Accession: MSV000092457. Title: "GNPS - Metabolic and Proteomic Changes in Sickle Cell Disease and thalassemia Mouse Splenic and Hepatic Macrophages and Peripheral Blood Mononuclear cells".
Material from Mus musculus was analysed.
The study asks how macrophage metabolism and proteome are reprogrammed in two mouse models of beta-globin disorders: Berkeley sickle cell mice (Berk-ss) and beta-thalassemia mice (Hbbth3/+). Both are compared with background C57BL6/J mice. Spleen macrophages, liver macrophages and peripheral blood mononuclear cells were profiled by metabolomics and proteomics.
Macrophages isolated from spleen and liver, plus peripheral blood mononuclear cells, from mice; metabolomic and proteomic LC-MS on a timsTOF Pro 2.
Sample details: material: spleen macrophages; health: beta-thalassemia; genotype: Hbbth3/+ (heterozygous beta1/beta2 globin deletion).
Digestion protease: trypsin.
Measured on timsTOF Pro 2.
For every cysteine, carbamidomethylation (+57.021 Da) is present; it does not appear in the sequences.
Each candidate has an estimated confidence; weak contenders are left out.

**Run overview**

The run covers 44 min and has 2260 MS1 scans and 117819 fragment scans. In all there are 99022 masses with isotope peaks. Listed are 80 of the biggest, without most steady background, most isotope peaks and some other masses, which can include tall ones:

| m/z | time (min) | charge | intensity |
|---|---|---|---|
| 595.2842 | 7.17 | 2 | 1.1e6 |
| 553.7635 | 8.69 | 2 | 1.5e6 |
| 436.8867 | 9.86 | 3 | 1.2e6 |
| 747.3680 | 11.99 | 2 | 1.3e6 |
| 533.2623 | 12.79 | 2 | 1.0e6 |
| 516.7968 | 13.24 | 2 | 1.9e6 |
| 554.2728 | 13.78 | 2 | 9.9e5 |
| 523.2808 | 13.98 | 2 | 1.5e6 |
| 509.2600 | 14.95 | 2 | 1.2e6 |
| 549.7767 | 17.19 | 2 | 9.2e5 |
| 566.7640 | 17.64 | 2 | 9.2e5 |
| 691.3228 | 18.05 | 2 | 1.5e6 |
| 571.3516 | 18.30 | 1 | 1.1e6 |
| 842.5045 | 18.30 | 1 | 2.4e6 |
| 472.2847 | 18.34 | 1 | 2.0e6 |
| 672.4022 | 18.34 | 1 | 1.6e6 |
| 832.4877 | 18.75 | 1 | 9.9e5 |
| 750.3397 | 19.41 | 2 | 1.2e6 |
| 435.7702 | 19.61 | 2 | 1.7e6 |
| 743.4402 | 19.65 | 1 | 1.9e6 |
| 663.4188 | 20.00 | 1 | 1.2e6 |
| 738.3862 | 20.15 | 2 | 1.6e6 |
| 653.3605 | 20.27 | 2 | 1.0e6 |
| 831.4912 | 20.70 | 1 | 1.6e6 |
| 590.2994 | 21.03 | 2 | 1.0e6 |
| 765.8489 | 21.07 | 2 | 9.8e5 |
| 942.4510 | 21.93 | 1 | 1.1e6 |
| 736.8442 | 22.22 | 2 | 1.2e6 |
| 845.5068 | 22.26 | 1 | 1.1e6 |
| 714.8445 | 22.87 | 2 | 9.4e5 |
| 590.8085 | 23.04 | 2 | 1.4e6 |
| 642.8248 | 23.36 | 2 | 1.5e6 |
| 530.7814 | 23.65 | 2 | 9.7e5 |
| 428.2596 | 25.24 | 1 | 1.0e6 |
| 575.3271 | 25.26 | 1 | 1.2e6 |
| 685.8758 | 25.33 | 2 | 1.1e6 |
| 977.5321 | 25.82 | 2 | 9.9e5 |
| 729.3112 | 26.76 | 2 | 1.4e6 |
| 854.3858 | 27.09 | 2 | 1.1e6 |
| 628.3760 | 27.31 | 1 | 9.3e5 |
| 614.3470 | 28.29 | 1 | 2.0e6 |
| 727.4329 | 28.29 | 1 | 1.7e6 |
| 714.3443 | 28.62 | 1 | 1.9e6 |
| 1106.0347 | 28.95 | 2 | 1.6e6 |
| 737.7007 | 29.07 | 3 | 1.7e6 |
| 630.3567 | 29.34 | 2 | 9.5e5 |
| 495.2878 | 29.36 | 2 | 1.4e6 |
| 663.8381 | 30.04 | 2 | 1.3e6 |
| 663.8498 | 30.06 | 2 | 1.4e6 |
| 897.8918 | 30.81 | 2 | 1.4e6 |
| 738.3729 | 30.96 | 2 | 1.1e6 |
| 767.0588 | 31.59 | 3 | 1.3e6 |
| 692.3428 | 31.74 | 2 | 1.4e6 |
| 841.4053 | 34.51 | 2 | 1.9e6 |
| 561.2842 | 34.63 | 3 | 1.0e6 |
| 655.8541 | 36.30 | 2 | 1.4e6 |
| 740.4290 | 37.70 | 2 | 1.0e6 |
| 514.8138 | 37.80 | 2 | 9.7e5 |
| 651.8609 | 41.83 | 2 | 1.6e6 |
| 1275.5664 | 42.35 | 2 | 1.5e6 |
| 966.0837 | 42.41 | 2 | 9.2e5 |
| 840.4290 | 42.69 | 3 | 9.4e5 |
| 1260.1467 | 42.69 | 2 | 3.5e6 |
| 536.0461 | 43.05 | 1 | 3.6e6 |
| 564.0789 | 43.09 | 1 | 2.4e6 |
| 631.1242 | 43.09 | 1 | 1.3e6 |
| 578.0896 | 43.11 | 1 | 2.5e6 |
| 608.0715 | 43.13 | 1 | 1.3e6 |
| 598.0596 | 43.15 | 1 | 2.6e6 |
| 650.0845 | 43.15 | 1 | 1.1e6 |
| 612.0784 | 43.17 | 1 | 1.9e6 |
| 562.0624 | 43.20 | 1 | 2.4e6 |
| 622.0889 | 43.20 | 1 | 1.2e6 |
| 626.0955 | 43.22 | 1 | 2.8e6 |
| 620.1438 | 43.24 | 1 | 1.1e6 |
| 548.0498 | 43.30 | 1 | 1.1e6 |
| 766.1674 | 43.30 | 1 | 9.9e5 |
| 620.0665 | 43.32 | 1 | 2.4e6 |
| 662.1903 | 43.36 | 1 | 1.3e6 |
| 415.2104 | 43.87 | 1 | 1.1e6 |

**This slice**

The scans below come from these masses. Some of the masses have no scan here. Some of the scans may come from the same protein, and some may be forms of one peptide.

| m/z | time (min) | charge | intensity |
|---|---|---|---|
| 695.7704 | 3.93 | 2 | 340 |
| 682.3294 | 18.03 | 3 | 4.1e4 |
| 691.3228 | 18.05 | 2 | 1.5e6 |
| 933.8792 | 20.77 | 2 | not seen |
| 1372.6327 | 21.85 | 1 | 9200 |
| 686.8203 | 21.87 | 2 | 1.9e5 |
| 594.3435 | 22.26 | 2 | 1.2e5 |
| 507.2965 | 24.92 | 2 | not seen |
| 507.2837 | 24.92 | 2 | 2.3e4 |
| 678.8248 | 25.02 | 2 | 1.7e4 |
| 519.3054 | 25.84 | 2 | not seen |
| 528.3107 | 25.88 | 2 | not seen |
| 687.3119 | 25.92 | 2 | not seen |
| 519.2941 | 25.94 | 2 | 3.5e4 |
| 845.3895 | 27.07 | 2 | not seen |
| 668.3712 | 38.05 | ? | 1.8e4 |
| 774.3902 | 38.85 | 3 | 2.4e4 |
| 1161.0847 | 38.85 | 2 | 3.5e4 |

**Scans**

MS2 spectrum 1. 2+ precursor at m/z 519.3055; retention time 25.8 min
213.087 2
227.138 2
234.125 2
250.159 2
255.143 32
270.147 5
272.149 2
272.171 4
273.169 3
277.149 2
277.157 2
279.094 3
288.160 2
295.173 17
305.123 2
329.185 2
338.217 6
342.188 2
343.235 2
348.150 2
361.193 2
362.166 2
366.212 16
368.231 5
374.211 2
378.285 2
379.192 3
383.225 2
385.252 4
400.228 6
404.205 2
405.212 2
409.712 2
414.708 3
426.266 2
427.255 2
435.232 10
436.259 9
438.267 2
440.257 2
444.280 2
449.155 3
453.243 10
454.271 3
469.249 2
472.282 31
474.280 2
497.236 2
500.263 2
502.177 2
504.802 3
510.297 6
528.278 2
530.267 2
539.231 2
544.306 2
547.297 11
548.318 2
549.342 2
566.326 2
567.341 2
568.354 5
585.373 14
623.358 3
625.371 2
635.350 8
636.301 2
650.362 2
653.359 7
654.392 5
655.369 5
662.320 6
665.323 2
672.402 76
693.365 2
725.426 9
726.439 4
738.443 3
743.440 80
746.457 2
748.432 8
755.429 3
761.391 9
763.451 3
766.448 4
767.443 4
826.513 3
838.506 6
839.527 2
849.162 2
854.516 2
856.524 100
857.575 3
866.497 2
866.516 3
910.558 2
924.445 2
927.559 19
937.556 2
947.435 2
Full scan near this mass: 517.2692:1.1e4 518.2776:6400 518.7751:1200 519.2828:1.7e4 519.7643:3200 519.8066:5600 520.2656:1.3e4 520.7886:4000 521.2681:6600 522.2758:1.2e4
Explained peaks: none made
Candidate sequences: unknown

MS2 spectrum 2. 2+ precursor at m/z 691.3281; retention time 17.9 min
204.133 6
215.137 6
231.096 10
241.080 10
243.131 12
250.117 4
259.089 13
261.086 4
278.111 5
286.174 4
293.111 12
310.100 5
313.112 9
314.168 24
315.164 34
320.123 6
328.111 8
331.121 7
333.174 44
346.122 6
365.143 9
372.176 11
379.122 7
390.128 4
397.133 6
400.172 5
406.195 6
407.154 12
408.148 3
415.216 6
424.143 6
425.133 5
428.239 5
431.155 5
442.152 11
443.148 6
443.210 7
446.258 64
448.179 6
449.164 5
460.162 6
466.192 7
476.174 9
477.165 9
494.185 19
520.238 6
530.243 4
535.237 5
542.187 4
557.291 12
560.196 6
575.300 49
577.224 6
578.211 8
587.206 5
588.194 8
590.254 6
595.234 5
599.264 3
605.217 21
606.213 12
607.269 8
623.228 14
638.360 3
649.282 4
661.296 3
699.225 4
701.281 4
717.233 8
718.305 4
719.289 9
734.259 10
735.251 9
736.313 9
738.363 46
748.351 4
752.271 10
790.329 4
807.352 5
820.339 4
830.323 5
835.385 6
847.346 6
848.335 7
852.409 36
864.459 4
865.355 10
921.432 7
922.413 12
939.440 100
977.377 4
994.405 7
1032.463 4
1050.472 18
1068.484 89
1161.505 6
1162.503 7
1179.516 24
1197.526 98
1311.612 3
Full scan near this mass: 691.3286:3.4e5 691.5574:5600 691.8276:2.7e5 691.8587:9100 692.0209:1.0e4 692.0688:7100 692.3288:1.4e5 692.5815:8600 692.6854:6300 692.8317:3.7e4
Explained peaks: 204.133 (y2), 333.174 (y3), 446.258 (y4), 575.300 (y5), 738.363 (y6), 852.409 (y7), 939.440 (y8), 1068.484 (y9), 1197.526 (y10), 599.264 (y10(2+)), 314.168 (b3), 443.210 (b4), 530.243 (b5), 807.352 (b7), 315.164 (y3-H2O), 557.291 (y5-H2O), 835.385 (y7-NH3), 921.432 (y8-H2O), 922.413 (y8-NH3), 1050.472 (y9-H2O), 1179.516 (y10-H2O), 590.254 (y10-H2O(2+)), 790.329 (b7-NH3), 1032.463 (b9-NH3), 1161.505 (b10-NH3), 286.174 (a3), 415.216 (a4), 215.137 (int. LE-CO), 231.096 (int. EE-CO), 241.080 (int. EE-H2O), 243.131 (int. LE), 250.117 (int. NY-CO), 259.089 (int. EE), 278.111 (int. NY), 293.111 (int. YE), 313.112 (int. ESN-H2O), 328.111 (int. EES-H2O), 331.121 (int. ESN), 346.122 (int. EES), 365.143 (int. SNY), 372.176 (int. LEE), 406.195 (int. YEL), 407.154 (int. NYE), 460.162 (int. EESN), 494.185 (int. ESNY), 520.238 (int. NYEL), 535.237 (int. YELE), 1162.503 (b10-NH3+i)
Candidate sequences: {"ALEESNYELEGK": 0.99}
Source protein: Keratin, type I cytoskeletal 10 (KRT10, P13645, Homo sapiens) (or a close relative), a common contaminant

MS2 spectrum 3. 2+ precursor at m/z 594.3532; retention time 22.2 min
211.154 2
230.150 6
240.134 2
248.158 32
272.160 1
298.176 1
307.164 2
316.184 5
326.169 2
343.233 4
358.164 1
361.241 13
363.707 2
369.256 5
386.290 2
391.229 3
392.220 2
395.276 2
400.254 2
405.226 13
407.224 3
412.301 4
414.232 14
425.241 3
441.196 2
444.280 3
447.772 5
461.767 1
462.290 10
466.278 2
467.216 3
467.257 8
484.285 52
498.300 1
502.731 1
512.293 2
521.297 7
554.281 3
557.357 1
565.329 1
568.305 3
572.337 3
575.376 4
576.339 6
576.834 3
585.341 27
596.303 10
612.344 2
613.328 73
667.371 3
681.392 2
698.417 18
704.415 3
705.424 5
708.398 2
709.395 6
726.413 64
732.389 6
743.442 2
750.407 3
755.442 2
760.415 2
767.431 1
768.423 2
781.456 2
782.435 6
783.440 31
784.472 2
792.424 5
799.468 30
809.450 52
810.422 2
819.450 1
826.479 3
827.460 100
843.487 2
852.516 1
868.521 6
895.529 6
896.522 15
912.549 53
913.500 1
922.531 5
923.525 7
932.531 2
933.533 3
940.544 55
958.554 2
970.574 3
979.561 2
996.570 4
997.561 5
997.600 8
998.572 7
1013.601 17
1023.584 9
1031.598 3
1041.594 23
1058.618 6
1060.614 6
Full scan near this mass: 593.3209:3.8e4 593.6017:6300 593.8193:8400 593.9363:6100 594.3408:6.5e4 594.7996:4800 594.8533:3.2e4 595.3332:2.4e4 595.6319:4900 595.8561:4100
Explained peaks: 248.158 (y2), 361.241 (y3), 462.290 (y4), 575.376 (y5), 704.415 (y6), 819.450 (y7), 932.531 (y8), 1031.598 (y9), 369.256 (b3), 484.285 (b4), 613.328 (b5), 307.164 (b5(2+)), 726.413 (b6), 363.707 (b6(2+)), 827.460 (b7), 414.232 (b7(2+)), 940.544 (b8), 1041.594 (b9), 521.297 (b9(2+)), 230.150 (y2-H2O), 343.233 (y3-H2O), 444.280 (y4-H2O), 557.357 (y5-H2O), 1013.601 (y9-H2O), 466.278 (b4-H2O), 467.257 (b4-NH3), 596.303 (b5-NH3), 708.398 (b6-H2O), 709.395 (b6-NH3), 809.450 (b7-H2O), 810.422 (b7-NH3), 405.226 (b7-H2O(2+)), 922.531 (b8-H2O), 923.525 (b8-NH3), 461.767 (b8-H2O(2+)), 1023.584 (b9-H2O), 512.293 (b9-H2O(2+)), 698.417 (a6), 799.468 (a7), 912.549 (a8), 585.341 (prec-H2O(2+)), 298.176 (int. TLT-H2O), 316.184 (int. TLT)
Candidate sequences: {"RVLDELTLTK": 0.99}
Source protein: Keratin, type I cytoskeletal 10 (KRT10, P13645, Homo sapiens) (or a close relative), a common contaminant

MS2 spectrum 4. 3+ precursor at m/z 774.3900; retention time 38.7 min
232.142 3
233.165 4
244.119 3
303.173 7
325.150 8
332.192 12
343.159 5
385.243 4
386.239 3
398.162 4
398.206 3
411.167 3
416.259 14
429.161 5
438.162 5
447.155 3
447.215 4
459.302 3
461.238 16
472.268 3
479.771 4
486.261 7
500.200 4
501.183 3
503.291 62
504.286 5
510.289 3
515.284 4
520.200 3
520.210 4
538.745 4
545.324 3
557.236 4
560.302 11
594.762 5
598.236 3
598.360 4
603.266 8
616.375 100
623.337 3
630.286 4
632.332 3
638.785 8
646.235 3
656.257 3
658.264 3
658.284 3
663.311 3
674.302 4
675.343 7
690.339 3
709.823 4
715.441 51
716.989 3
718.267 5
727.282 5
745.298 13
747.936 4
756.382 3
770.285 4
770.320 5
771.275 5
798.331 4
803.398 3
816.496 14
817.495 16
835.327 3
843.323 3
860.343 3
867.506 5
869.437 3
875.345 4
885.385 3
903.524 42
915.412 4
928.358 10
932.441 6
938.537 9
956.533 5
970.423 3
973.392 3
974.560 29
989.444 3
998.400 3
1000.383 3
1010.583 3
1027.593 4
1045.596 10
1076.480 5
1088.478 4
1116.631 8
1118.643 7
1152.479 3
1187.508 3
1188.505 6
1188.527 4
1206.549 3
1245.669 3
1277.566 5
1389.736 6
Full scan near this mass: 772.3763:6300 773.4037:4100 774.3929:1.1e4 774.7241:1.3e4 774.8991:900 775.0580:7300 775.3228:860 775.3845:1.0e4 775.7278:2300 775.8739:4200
Explained peaks: 232.142 (y2), 303.173 (y3), 416.259 (y4), 503.291 (y5), 616.375 (y6), 715.441 (y7), 816.496 (y8), 903.524 (y9), 974.560 (y10), 1045.596 (y11), 1116.631 (y12), 1245.669 (y13), 623.337 (y13(2+)), 1389.736 (y15), 332.192 (b3), 461.238 (b4), 560.302 (b5), 803.398 (b7), 932.441 (b8), 989.444 (b9), 1076.480 (b10), 486.261 (y5-NH3), 598.360 (y6-H2O), 956.533 (y10-H2O), 1027.593 (y11-H2O), 915.412 (b8-NH3), 1187.508 (b11-H2O), 1188.505 (b11-NH3), 325.150 (int. EVN-H2O), 343.159 (int. EVN), 385.243 (int. ISIA)
Candidate sequences: {"AFLEVNEEGSEAAASTVISIAGR": 0.99}
Source protein: Antithrombin-III (SERPINC1, P41361, Bos taurus), a common contaminant

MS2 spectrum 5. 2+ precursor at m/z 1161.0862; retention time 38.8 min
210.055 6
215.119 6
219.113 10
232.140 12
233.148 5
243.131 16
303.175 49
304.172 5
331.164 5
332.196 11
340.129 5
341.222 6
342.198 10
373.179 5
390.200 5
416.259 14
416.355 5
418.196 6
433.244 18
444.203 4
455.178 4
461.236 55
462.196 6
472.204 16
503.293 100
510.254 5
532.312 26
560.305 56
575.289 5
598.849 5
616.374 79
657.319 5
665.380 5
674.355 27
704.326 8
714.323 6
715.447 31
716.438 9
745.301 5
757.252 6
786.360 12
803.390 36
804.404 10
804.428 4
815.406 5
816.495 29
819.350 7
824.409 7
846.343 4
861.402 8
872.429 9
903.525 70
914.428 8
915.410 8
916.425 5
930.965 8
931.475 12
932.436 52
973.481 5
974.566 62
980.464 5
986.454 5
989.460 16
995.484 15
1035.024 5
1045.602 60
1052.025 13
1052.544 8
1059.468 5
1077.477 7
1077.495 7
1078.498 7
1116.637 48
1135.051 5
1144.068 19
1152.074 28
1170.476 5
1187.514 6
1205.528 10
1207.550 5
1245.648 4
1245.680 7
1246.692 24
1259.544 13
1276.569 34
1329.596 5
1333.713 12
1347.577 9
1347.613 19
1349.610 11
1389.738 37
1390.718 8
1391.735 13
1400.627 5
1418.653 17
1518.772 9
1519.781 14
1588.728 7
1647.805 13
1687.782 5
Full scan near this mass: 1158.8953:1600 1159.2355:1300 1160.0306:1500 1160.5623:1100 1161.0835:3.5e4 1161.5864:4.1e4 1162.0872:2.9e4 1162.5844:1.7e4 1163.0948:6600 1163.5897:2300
Same neutral mass as scan 4, in a different charge state and at about the same time. Shared peaks include that scan's y7, y8, y9, y10, y11, y12, y13 and y15.
Explained peaks: 232.140 (y2), 303.175 (y3), 416.259 (y4), 503.293 (y5), 616.374 (y6), 715.447 (y7), 816.495 (y8), 903.525 (y9), 974.566 (y10), 1045.602 (y11), 1116.637 (y12), 1245.680 (y13), 1389.738 (y15), 1518.772 (y16), 1647.805 (y17), 824.409 (y17(2+)), 930.965 (y19(2+)), 995.484 (y20(2+)), 1052.025 (y21(2+)), 219.113 (b2), 332.196 (b3), 461.236 (b4), 560.305 (b5), 674.355 (b6), 803.390 (b7), 932.436 (b8), 989.460 (b9), 1205.528 (b11), 1276.569 (b12), 1347.613 (b13), 1418.653 (b14), 815.406 (y17-H2O(2+)), 872.429 (y18-H2O(2+)), 657.319 (b6-NH3), 786.360 (b7-NH3), 914.428 (b8-H2O), 915.410 (b8-NH3), 1059.468 (b10-NH3), 1187.514 (b11-H2O), 1259.544 (b12-NH3), 1329.596 (b13-H2O), 1400.627 (b14-H2O), 1588.728 (b16-H2O), 1687.782 (b17-H2O), 433.244 (a4), 532.312 (a5), 1152.074 (prec-H2O(2+)), 390.200 (int. FLE), 472.204 (int. EVNE), 931.475 (y19(2+)+i), 1519.781 (y16+i)
Candidate sequences: {"AFLEVNEEGSEAAASTVISIAGR": 0.99}
Source protein: Antithrombin-III (SERPINC1, P41361, Bos taurus), a common contaminant

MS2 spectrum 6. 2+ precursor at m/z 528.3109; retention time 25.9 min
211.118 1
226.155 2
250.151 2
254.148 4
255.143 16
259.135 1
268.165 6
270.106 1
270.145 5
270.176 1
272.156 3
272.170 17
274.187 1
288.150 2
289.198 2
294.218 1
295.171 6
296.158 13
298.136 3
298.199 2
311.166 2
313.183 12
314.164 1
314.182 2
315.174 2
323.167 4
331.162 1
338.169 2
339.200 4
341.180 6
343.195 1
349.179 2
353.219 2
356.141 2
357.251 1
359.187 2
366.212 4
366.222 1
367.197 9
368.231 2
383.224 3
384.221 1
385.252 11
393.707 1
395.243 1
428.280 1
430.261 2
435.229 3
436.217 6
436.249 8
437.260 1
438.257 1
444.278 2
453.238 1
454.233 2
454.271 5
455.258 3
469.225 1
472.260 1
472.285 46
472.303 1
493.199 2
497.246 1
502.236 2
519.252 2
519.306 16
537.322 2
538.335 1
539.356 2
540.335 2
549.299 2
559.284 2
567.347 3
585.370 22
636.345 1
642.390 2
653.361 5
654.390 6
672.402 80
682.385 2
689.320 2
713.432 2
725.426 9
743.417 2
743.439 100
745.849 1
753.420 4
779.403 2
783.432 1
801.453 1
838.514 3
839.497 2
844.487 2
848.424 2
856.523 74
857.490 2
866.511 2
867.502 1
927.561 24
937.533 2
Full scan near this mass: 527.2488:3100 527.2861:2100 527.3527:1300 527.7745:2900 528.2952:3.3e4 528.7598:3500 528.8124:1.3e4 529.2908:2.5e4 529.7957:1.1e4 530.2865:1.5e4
Explained peaks: 272.170 (y2), 385.252 (y3), 472.285 (y4), 585.370 (y5), 672.402 (y6), 743.439 (y7), 856.523 (y8), 927.561 (y9), 313.183 (b3), 384.221 (b4), 255.143 (y2-NH3), 368.231 (y3-NH3), 454.271 (y4-H2O), 455.258 (y4-NH3), 654.390 (y6-H2O), 725.426 (y7-H2O), 838.514 (y8-H2O), 839.497 (y8-NH3), 295.171 (b3-H2O), 296.158 (b3-NH3), 366.212 (b4-H2O), 367.197 (b4-NH3), 453.238 (b5-H2O), 454.233 (b5-NH3), 653.361 (b7-H2O), 519.306 (prec-H2O(2+)), 343.195 (int. ALAS)
Candidate sequences: {"QALASISLPR": 0.99}
Source protein: Myeloperoxidase (Mpo, P11247)

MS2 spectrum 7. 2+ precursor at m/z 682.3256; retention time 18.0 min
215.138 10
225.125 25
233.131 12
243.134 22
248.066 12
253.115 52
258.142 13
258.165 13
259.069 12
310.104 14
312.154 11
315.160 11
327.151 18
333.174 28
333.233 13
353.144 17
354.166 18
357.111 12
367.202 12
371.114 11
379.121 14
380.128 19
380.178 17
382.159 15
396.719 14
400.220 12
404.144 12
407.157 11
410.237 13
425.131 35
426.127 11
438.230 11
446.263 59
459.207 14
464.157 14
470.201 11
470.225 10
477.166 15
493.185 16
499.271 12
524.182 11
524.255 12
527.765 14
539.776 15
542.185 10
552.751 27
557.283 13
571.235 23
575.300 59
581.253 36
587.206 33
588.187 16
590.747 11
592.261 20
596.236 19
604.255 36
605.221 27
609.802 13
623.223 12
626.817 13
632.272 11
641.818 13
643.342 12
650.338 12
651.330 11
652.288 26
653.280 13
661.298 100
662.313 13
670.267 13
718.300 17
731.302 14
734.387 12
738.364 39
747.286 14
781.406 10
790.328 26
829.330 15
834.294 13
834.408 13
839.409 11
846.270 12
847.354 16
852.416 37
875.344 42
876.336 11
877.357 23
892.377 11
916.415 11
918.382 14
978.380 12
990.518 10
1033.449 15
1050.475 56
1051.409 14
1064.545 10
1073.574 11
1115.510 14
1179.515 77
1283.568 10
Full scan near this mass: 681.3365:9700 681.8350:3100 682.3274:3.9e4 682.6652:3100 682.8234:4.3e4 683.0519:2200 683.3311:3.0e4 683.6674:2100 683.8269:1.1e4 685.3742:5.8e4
Against scan 2, the neutral mass is about 18.00 Da lighter. Shared peaks include that scan's y3, y4, y5, y6 and y7. Moved by the same mass: that scan's y9 to 1050.475, y10 to 1179.515.
Explained peaks: 333.174 (y3), 446.263 (y4), 575.300 (y5), 738.364 (y6), 852.416 (y7), 470.225 (y8(2+)), 1050.475 (y9), 1179.515 (y10), 918.382 (b8), 557.283 (y5-H2O), 834.408 (y7-H2O), 1033.449 (y9-NH3), 581.253 (y10-H2O(2+)), 354.166 (int. LEE[Dehydrated]), 407.157 (int. NYE)
Candidate sequences: {"ALEE[Dehydrated]SNYELEGK": 0.65, "ALEES[Dehydrated]NYELEGK": 0.20}
The doubt is over which residue is modified.
Source protein: Keratin, type I cytoskeletal 10 (KRT10, P13645, Homo sapiens) (or a close relative), a common contaminant

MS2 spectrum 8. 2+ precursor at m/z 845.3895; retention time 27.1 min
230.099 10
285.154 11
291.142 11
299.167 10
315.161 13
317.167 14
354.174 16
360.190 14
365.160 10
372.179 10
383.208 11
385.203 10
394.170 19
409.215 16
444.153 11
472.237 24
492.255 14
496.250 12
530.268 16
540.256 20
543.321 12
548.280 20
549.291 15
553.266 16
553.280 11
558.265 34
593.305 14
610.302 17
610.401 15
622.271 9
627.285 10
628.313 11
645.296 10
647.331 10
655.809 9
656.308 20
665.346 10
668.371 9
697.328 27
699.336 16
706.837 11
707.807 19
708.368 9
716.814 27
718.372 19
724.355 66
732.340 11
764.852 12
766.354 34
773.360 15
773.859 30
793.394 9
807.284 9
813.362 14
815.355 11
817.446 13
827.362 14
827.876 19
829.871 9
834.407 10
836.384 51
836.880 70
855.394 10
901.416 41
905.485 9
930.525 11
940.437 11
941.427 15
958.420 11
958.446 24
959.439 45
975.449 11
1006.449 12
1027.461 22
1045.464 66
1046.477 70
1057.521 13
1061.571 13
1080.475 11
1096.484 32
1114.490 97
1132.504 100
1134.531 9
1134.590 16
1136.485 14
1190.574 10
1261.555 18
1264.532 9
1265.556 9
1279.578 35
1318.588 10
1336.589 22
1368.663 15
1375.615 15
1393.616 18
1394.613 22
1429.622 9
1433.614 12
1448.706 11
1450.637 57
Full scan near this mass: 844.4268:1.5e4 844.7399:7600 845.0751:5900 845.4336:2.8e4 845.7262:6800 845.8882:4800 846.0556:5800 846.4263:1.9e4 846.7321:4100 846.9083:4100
Explained peaks: none made
Candidate sequences: no reliable match

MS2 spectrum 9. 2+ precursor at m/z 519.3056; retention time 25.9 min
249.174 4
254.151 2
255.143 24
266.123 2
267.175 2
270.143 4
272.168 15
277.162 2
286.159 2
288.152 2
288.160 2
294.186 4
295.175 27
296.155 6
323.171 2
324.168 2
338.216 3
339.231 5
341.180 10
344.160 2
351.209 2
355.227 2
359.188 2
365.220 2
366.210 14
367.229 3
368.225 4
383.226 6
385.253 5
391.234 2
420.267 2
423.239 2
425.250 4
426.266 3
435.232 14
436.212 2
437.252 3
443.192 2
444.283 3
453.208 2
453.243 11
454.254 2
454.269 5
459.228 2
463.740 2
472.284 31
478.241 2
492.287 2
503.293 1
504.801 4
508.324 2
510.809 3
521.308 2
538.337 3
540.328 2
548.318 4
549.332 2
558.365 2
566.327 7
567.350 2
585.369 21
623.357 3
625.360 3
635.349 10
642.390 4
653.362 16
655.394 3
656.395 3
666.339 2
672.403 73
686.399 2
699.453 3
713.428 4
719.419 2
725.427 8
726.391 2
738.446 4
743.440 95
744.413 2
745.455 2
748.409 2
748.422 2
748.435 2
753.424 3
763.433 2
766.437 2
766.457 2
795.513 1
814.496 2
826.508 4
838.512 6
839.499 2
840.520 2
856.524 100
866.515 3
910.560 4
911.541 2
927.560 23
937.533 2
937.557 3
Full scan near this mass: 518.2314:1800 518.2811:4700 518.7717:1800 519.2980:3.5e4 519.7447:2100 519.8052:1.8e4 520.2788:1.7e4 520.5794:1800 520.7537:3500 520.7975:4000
Explained peaks: none made
Candidate sequences: none found

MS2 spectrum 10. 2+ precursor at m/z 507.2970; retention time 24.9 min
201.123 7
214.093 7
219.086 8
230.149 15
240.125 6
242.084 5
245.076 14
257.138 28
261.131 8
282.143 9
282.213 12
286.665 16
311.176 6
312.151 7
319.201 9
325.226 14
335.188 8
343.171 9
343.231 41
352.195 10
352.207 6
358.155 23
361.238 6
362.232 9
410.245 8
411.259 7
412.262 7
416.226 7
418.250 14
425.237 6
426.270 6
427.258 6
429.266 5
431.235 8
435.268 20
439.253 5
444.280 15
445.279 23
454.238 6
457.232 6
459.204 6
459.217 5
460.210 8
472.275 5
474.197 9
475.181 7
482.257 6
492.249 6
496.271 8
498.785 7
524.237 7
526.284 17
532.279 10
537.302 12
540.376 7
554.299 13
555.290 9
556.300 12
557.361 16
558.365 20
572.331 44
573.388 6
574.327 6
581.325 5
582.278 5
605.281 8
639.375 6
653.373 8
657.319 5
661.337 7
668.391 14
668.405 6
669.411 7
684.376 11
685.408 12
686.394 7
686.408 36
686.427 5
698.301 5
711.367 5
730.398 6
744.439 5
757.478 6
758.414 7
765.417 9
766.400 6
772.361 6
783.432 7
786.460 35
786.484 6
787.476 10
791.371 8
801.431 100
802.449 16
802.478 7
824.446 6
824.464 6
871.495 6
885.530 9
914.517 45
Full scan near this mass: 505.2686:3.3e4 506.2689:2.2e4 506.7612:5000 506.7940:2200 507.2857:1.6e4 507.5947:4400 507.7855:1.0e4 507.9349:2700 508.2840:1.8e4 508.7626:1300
Explained peaks: 230.149 (y2), 343.231 (y3), 444.280 (y4), 557.361 (y5), 686.408 (y6), 801.431 (y7), 914.517 (y8), 457.232 (b4), 325.226 (y3-H2O), 426.270 (y4-H2O), 427.258 (y4-NH3), 668.391 (y6-H2O), 335.188 (y6-NH3(2+)), 783.432 (y7-H2O), 498.785 (prec-NH3(2+)), 411.259 (int. LTLT[Dehydrated]), 459.204 (int. DELT)
Candidate sequences: {"VLDELTLT[Dehydrated]K": 0.80, "VLDELT[Dehydrated]LTK": 0.10}
The doubt is over which residue is modified.
Source protein: Keratin, type I cytoskeletal 10 (KRT10, P13645, Homo sapiens) (or a close relative), a common contaminant

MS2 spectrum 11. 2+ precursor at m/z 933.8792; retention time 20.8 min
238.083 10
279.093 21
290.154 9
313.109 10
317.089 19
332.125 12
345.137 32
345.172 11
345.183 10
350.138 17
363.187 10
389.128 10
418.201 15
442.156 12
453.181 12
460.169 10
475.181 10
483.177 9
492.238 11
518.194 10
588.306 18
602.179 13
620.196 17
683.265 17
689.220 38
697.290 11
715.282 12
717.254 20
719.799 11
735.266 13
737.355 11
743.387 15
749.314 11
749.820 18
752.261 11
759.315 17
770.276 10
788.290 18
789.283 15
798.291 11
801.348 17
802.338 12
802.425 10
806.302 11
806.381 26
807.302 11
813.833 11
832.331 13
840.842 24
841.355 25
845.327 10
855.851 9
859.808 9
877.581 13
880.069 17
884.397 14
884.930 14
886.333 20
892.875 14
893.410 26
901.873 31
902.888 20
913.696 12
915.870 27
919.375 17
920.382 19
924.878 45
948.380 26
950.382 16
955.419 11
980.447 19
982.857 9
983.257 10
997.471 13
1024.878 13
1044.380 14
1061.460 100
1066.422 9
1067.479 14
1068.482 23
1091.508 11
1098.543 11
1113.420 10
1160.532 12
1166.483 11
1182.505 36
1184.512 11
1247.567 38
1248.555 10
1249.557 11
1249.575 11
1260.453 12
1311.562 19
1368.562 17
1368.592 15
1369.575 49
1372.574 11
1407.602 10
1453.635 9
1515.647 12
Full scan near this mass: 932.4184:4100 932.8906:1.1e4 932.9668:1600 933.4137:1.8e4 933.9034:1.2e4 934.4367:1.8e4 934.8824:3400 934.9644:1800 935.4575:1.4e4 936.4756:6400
Explained peaks: 363.187 (y3), 801.348 (y6), 948.380 (y7), 1061.460 (y8), 1160.532 (y9), 1247.567 (y10), 1407.602 (y11), 840.842 (y14(2+)), 460.169 (b5), 620.196 (b6), 806.302 (b8), 919.375 (b9), 1066.422 (b10), 345.172 (y3-H2O), 997.471 (y8-CH4SO), 832.331 (y14-NH3(2+)), 442.156 (b5-H2O), 602.179 (b6-H2O), 689.220 (b7-H2O), 788.290 (b8-H2O), 924.878 (prec-H2O(2+)), 389.128 (int. DGES), 807.302 (b8+i), 920.382 (b9+i)
Candidate sequences: {"ADGESCSVLM[Oxidation]M[Oxidation]YQESK": 0.99}
Source protein: Antithrombin-III (SERPINC1, P41361, Bos taurus), a common contaminant
Apparently also in the isolation window: YDAFGEDSSSAM[Oxidation]GIENR (2+), giving 418.201 (y3), 588.306 (y5), 683.265 (b6), 798.291 (b7), 806.381 (y7), 893.410 (y8), 980.447 (y9), 1067.479 (y10), 1182.505 (y11), 1368.562 (y13), 1515.647 (y14)

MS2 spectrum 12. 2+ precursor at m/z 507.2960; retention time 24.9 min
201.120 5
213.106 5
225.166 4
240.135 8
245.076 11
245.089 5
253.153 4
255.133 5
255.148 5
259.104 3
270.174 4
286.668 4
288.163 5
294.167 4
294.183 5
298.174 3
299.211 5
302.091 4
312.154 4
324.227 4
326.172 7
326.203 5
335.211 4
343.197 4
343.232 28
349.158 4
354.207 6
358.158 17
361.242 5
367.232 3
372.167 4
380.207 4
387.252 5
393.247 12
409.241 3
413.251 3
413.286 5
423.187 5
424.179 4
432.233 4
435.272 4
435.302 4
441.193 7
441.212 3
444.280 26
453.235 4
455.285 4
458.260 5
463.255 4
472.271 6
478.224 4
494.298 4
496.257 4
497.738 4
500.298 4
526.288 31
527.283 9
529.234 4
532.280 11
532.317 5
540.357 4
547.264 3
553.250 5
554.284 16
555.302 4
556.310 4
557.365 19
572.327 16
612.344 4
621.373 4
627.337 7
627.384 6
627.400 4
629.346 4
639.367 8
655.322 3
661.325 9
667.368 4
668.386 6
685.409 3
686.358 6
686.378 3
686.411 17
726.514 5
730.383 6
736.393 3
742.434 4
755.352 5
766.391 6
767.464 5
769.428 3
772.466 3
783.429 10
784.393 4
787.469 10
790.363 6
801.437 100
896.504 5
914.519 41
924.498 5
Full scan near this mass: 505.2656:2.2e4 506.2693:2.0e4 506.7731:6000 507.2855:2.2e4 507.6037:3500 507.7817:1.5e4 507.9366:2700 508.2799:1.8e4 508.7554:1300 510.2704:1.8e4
Explained peaks: 343.232 (y3), 444.280 (y4), 557.365 (y5), 686.411 (y6), 801.437 (y7), 914.519 (y8), 326.203 (y3-NH3), 668.386 (y6-H2O), 783.429 (y7-H2O), 896.504 (y8-H2O), 298.174 (int. TLT[Dehydrated]), 358.158 (int. LDE)
Candidate sequences: {"VLDELTLT[Dehydrated]K": 0.50, "VLDELT[Dehydrated]LTK": 0.40}
The doubt is over which residue is modified.
Source protein: Keratin, type I cytoskeletal 10 (KRT10, P13645, Homo sapiens) (or a close relative), a common contaminant

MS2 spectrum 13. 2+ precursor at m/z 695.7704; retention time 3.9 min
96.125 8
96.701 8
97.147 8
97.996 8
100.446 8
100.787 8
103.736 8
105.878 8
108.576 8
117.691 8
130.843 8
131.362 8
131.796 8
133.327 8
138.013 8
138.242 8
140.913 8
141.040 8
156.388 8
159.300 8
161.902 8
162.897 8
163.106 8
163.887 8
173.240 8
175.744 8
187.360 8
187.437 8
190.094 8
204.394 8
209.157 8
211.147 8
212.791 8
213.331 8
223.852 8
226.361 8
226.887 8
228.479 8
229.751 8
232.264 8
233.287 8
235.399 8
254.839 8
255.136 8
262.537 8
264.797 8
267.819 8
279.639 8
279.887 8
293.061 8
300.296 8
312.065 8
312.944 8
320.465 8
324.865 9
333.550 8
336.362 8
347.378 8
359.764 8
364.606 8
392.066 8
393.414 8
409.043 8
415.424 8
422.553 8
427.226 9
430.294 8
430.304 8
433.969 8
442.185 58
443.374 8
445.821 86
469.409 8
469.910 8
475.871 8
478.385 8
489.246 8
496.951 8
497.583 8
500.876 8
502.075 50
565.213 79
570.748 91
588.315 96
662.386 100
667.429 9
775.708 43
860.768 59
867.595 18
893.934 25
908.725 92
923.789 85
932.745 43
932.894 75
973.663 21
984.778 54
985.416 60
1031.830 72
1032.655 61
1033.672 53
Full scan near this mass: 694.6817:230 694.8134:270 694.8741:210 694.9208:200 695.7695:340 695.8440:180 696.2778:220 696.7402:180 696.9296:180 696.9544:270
Explained peaks: none made
Candidate sequences: no reliable match

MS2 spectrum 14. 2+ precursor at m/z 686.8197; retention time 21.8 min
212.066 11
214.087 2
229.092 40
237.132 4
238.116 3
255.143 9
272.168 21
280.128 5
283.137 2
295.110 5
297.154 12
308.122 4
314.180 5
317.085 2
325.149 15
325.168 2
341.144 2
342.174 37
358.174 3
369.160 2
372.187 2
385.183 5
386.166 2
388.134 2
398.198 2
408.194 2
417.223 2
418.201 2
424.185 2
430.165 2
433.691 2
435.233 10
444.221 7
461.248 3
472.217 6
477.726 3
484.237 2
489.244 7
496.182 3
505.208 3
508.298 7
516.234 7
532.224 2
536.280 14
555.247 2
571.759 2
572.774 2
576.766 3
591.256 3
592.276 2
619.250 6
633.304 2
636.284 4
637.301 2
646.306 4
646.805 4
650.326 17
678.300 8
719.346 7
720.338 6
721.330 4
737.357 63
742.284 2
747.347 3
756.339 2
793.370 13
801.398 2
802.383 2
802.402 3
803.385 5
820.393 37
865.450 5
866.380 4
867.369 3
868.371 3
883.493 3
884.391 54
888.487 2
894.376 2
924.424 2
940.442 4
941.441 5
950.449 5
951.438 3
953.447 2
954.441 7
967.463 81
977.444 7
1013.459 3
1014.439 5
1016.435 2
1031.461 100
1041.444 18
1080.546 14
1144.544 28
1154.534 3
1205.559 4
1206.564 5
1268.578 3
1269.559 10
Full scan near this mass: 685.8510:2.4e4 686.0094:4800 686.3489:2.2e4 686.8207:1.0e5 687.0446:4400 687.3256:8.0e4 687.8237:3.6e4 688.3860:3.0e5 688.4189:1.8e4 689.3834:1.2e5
Explained peaks: 272.168 (y2), 435.233 (y3), 536.280 (y4), 650.326 (y5), 737.357 (y6), 884.391 (y7), 1031.461 (y8), 516.234 (y8(2+)), 1144.544 (y9), 572.774 (y9(2+)), 229.092 (b2), 342.174 (b3), 489.244 (b4), 636.284 (b5), 255.143 (y2-NH3), 417.223 (y3-H2O), 418.201 (y3-NH3), 633.304 (y5-NH3), 719.346 (y6-H2O), 720.338 (y6-NH3), 820.393 (y7-CH4SO), 866.380 (y7-H2O), 867.369 (y7-NH3), 433.691 (y7-H2O(2+)), 967.463 (y8-CH4SO), 1013.459 (y8-H2O), 1014.439 (y8-NH3), 484.237 (y8-CH4SO(2+)), 1080.546 (y9-CH4SO), 212.066 (b2-NH3), 325.149 (b3-NH3), 472.217 (b4-NH3), 619.250 (b5-NH3), 314.180 (a3), 461.248 (a4), 678.300 (prec-NH3(2+)), 295.110 (int. FM[Oxidation]), 408.194 (int. IFM[Oxidation]), 496.182 (int. FM[Oxidation]SN), 868.371 (y7-NH3+i)
Candidate sequences: {"NNIFM[Oxidation]SNTYPR": 0.99}
Source protein: Myeloperoxidase (Mpo, P11247)

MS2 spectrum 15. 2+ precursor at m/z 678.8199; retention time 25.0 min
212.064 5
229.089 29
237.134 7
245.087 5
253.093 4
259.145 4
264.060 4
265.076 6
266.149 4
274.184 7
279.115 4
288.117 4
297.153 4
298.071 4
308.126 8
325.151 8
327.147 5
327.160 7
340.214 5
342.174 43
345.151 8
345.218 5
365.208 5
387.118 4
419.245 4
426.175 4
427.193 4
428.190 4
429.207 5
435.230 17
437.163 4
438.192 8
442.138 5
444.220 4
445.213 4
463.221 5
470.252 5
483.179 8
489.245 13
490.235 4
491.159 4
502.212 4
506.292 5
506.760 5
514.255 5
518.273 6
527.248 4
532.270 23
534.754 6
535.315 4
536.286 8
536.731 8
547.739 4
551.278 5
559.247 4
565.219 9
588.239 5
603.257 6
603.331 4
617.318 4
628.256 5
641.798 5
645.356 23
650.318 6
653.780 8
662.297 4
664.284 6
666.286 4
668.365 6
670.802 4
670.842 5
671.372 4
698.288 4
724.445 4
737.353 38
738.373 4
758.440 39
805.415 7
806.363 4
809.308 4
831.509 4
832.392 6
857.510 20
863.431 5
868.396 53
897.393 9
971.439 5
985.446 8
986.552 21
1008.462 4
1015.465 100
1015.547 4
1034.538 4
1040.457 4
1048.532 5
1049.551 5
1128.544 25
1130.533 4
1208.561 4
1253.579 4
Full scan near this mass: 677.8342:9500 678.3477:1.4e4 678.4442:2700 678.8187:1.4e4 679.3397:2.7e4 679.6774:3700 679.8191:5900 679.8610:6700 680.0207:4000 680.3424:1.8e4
Compared with scan 14, the neutral mass is about 16.00 Da lighter. The peaks in common include that scan's b2, b3, b4, y3, y4, y5 and y6. Shifted by that mass: scan 14's y7 to 868.396, y8 to 1015.465, y9 to 1128.544.
Explained peaks: 435.230 (y3), 536.286 (y4), 650.318 (y5), 737.353 (y6), 868.396 (y7), 1015.465 (y8), 1128.544 (y9), 229.089 (b2), 342.174 (b3), 489.245 (b4), 518.273 (y4-H2O), 212.064 (b2-NH3), 325.151 (b3-NH3), 603.257 (b5-NH3)
Candidate sequences: {"NNIFMSNTYPR": 0.99}
Source protein: Myeloperoxidase (Mpo, P11247)

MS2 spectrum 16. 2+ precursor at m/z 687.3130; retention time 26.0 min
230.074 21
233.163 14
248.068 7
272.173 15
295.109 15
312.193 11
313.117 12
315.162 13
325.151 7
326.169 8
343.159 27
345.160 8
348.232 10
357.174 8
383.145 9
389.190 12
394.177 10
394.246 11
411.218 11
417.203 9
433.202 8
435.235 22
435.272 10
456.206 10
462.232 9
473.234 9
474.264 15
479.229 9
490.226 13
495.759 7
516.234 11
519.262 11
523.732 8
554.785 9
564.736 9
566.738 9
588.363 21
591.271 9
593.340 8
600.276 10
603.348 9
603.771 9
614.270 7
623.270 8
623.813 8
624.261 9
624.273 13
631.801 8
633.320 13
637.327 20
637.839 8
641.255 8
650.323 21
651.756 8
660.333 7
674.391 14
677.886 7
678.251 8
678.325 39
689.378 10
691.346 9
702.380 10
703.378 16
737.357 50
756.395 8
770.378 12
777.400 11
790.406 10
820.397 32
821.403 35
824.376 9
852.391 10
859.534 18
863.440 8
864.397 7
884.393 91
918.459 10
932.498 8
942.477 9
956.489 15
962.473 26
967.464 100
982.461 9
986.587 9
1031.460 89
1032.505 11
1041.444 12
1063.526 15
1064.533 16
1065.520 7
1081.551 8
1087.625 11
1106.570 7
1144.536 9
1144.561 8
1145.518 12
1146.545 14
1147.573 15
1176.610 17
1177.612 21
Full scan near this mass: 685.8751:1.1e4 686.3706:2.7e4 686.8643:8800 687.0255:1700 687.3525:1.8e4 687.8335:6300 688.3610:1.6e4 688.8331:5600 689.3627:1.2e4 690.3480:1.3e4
Against scan 14, this peptide measures about 0.99 Da heavier. Shared peaks include that scan's y2, y3, y5, y6, y7, y8, y8(2+) and y9. Shifted by that mass: that scan's b2 to 230.074, b3 to 343.159, b4 to 490.226.
Explained peaks: 272.173 (y2), 435.235 (y3), 650.323 (y5), 737.357 (y6), 884.393 (y7), 1031.460 (y8), 516.234 (y8(2+)), 1144.536 (y9), 230.074 (b2), 343.159 (b3), 490.226 (b4), 519.262 (y4-NH3), 820.397 (y7-CH4SO), 967.464 (y8-CH4SO), 325.151 (b3-H2O), 315.162 (a3), 462.232 (a4)
Candidate sequences: {"N[Deamidated]NIFM[Oxidation]SNTYPR": 0.55, "NN[Deamidated]IFM[Oxidation]SNTYPR": 0.45}
The doubt is over which residue is modified.
Source protein: Myeloperoxidase (Mpo, P11247)

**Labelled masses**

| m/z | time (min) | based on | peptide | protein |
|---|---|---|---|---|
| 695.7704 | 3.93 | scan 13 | unlabelled | - |
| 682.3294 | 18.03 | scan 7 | ALEE[Dehydrated]SNYELEGK (site uncertain) | KRT10 of Homo sapiens (or a close relative), a contaminant |
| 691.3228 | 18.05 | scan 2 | ALEESNYELEGK | KRT10 of Homo sapiens (or a close relative), a contaminant |
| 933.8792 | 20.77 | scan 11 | ADGESCSVLM[Oxidation]M[Oxidation]YQESK | SERPINC1 of Bos taurus, a contaminant |
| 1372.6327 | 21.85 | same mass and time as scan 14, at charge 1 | NNIFM[Oxidation]SNTYPR | Mpo |
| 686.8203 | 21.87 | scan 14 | NNIFM[Oxidation]SNTYPR | Mpo |
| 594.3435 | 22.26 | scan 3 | RVLDELTLTK | KRT10 of Homo sapiens (or a close relative), a contaminant |
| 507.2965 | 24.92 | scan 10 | VLDELTLT[Dehydrated]K (site uncertain) | KRT10 of Homo sapiens (or a close relative), a contaminant |
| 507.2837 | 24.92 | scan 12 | VLDELTLT[Dehydrated]K (site uncertain) | KRT10 of Homo sapiens (or a close relative), a contaminant |
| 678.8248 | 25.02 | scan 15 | NNIFMSNTYPR | Mpo |
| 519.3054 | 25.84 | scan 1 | unlabelled | - |
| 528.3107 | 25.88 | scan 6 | QALASISLPR | Mpo |
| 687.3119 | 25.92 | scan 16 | N[Deamidated]NIFM[Oxidation]SNTYPR (site uncertain) | Mpo |
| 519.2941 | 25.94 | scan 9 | unlabelled | - |
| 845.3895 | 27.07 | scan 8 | unlabelled | - |
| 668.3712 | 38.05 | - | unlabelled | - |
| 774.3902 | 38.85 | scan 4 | AFLEVNEEGSEAAASTVISIAGR | SERPINC1 of Bos taurus, a contaminant |
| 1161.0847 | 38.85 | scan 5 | AFLEVNEEGSEAAASTVISIAGR | SERPINC1 of Bos taurus, a contaminant |

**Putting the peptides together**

- Scans 2, 3, 7, 10 and 12: 3 peptides of Keratin, type I cytoskeletal 10 (KRT10, P13645, Homo sapiens), a common contaminant. These scans cover residues 166-177 and 257-266 of its 584 residues.
- Scans 4, 5 and 11: 2 peptides of Antithrombin-III (SERPINC1, P41361, Bos taurus), a common contaminant. These scans cover residues 275-290 and 404-426 of its 465 residues.
- Scans 6, 14, 15 and 16: 2 peptides of Myeloperoxidase (Mpo, P11247). These scans cover residues 666-675 and 689-699 of its 718 residues.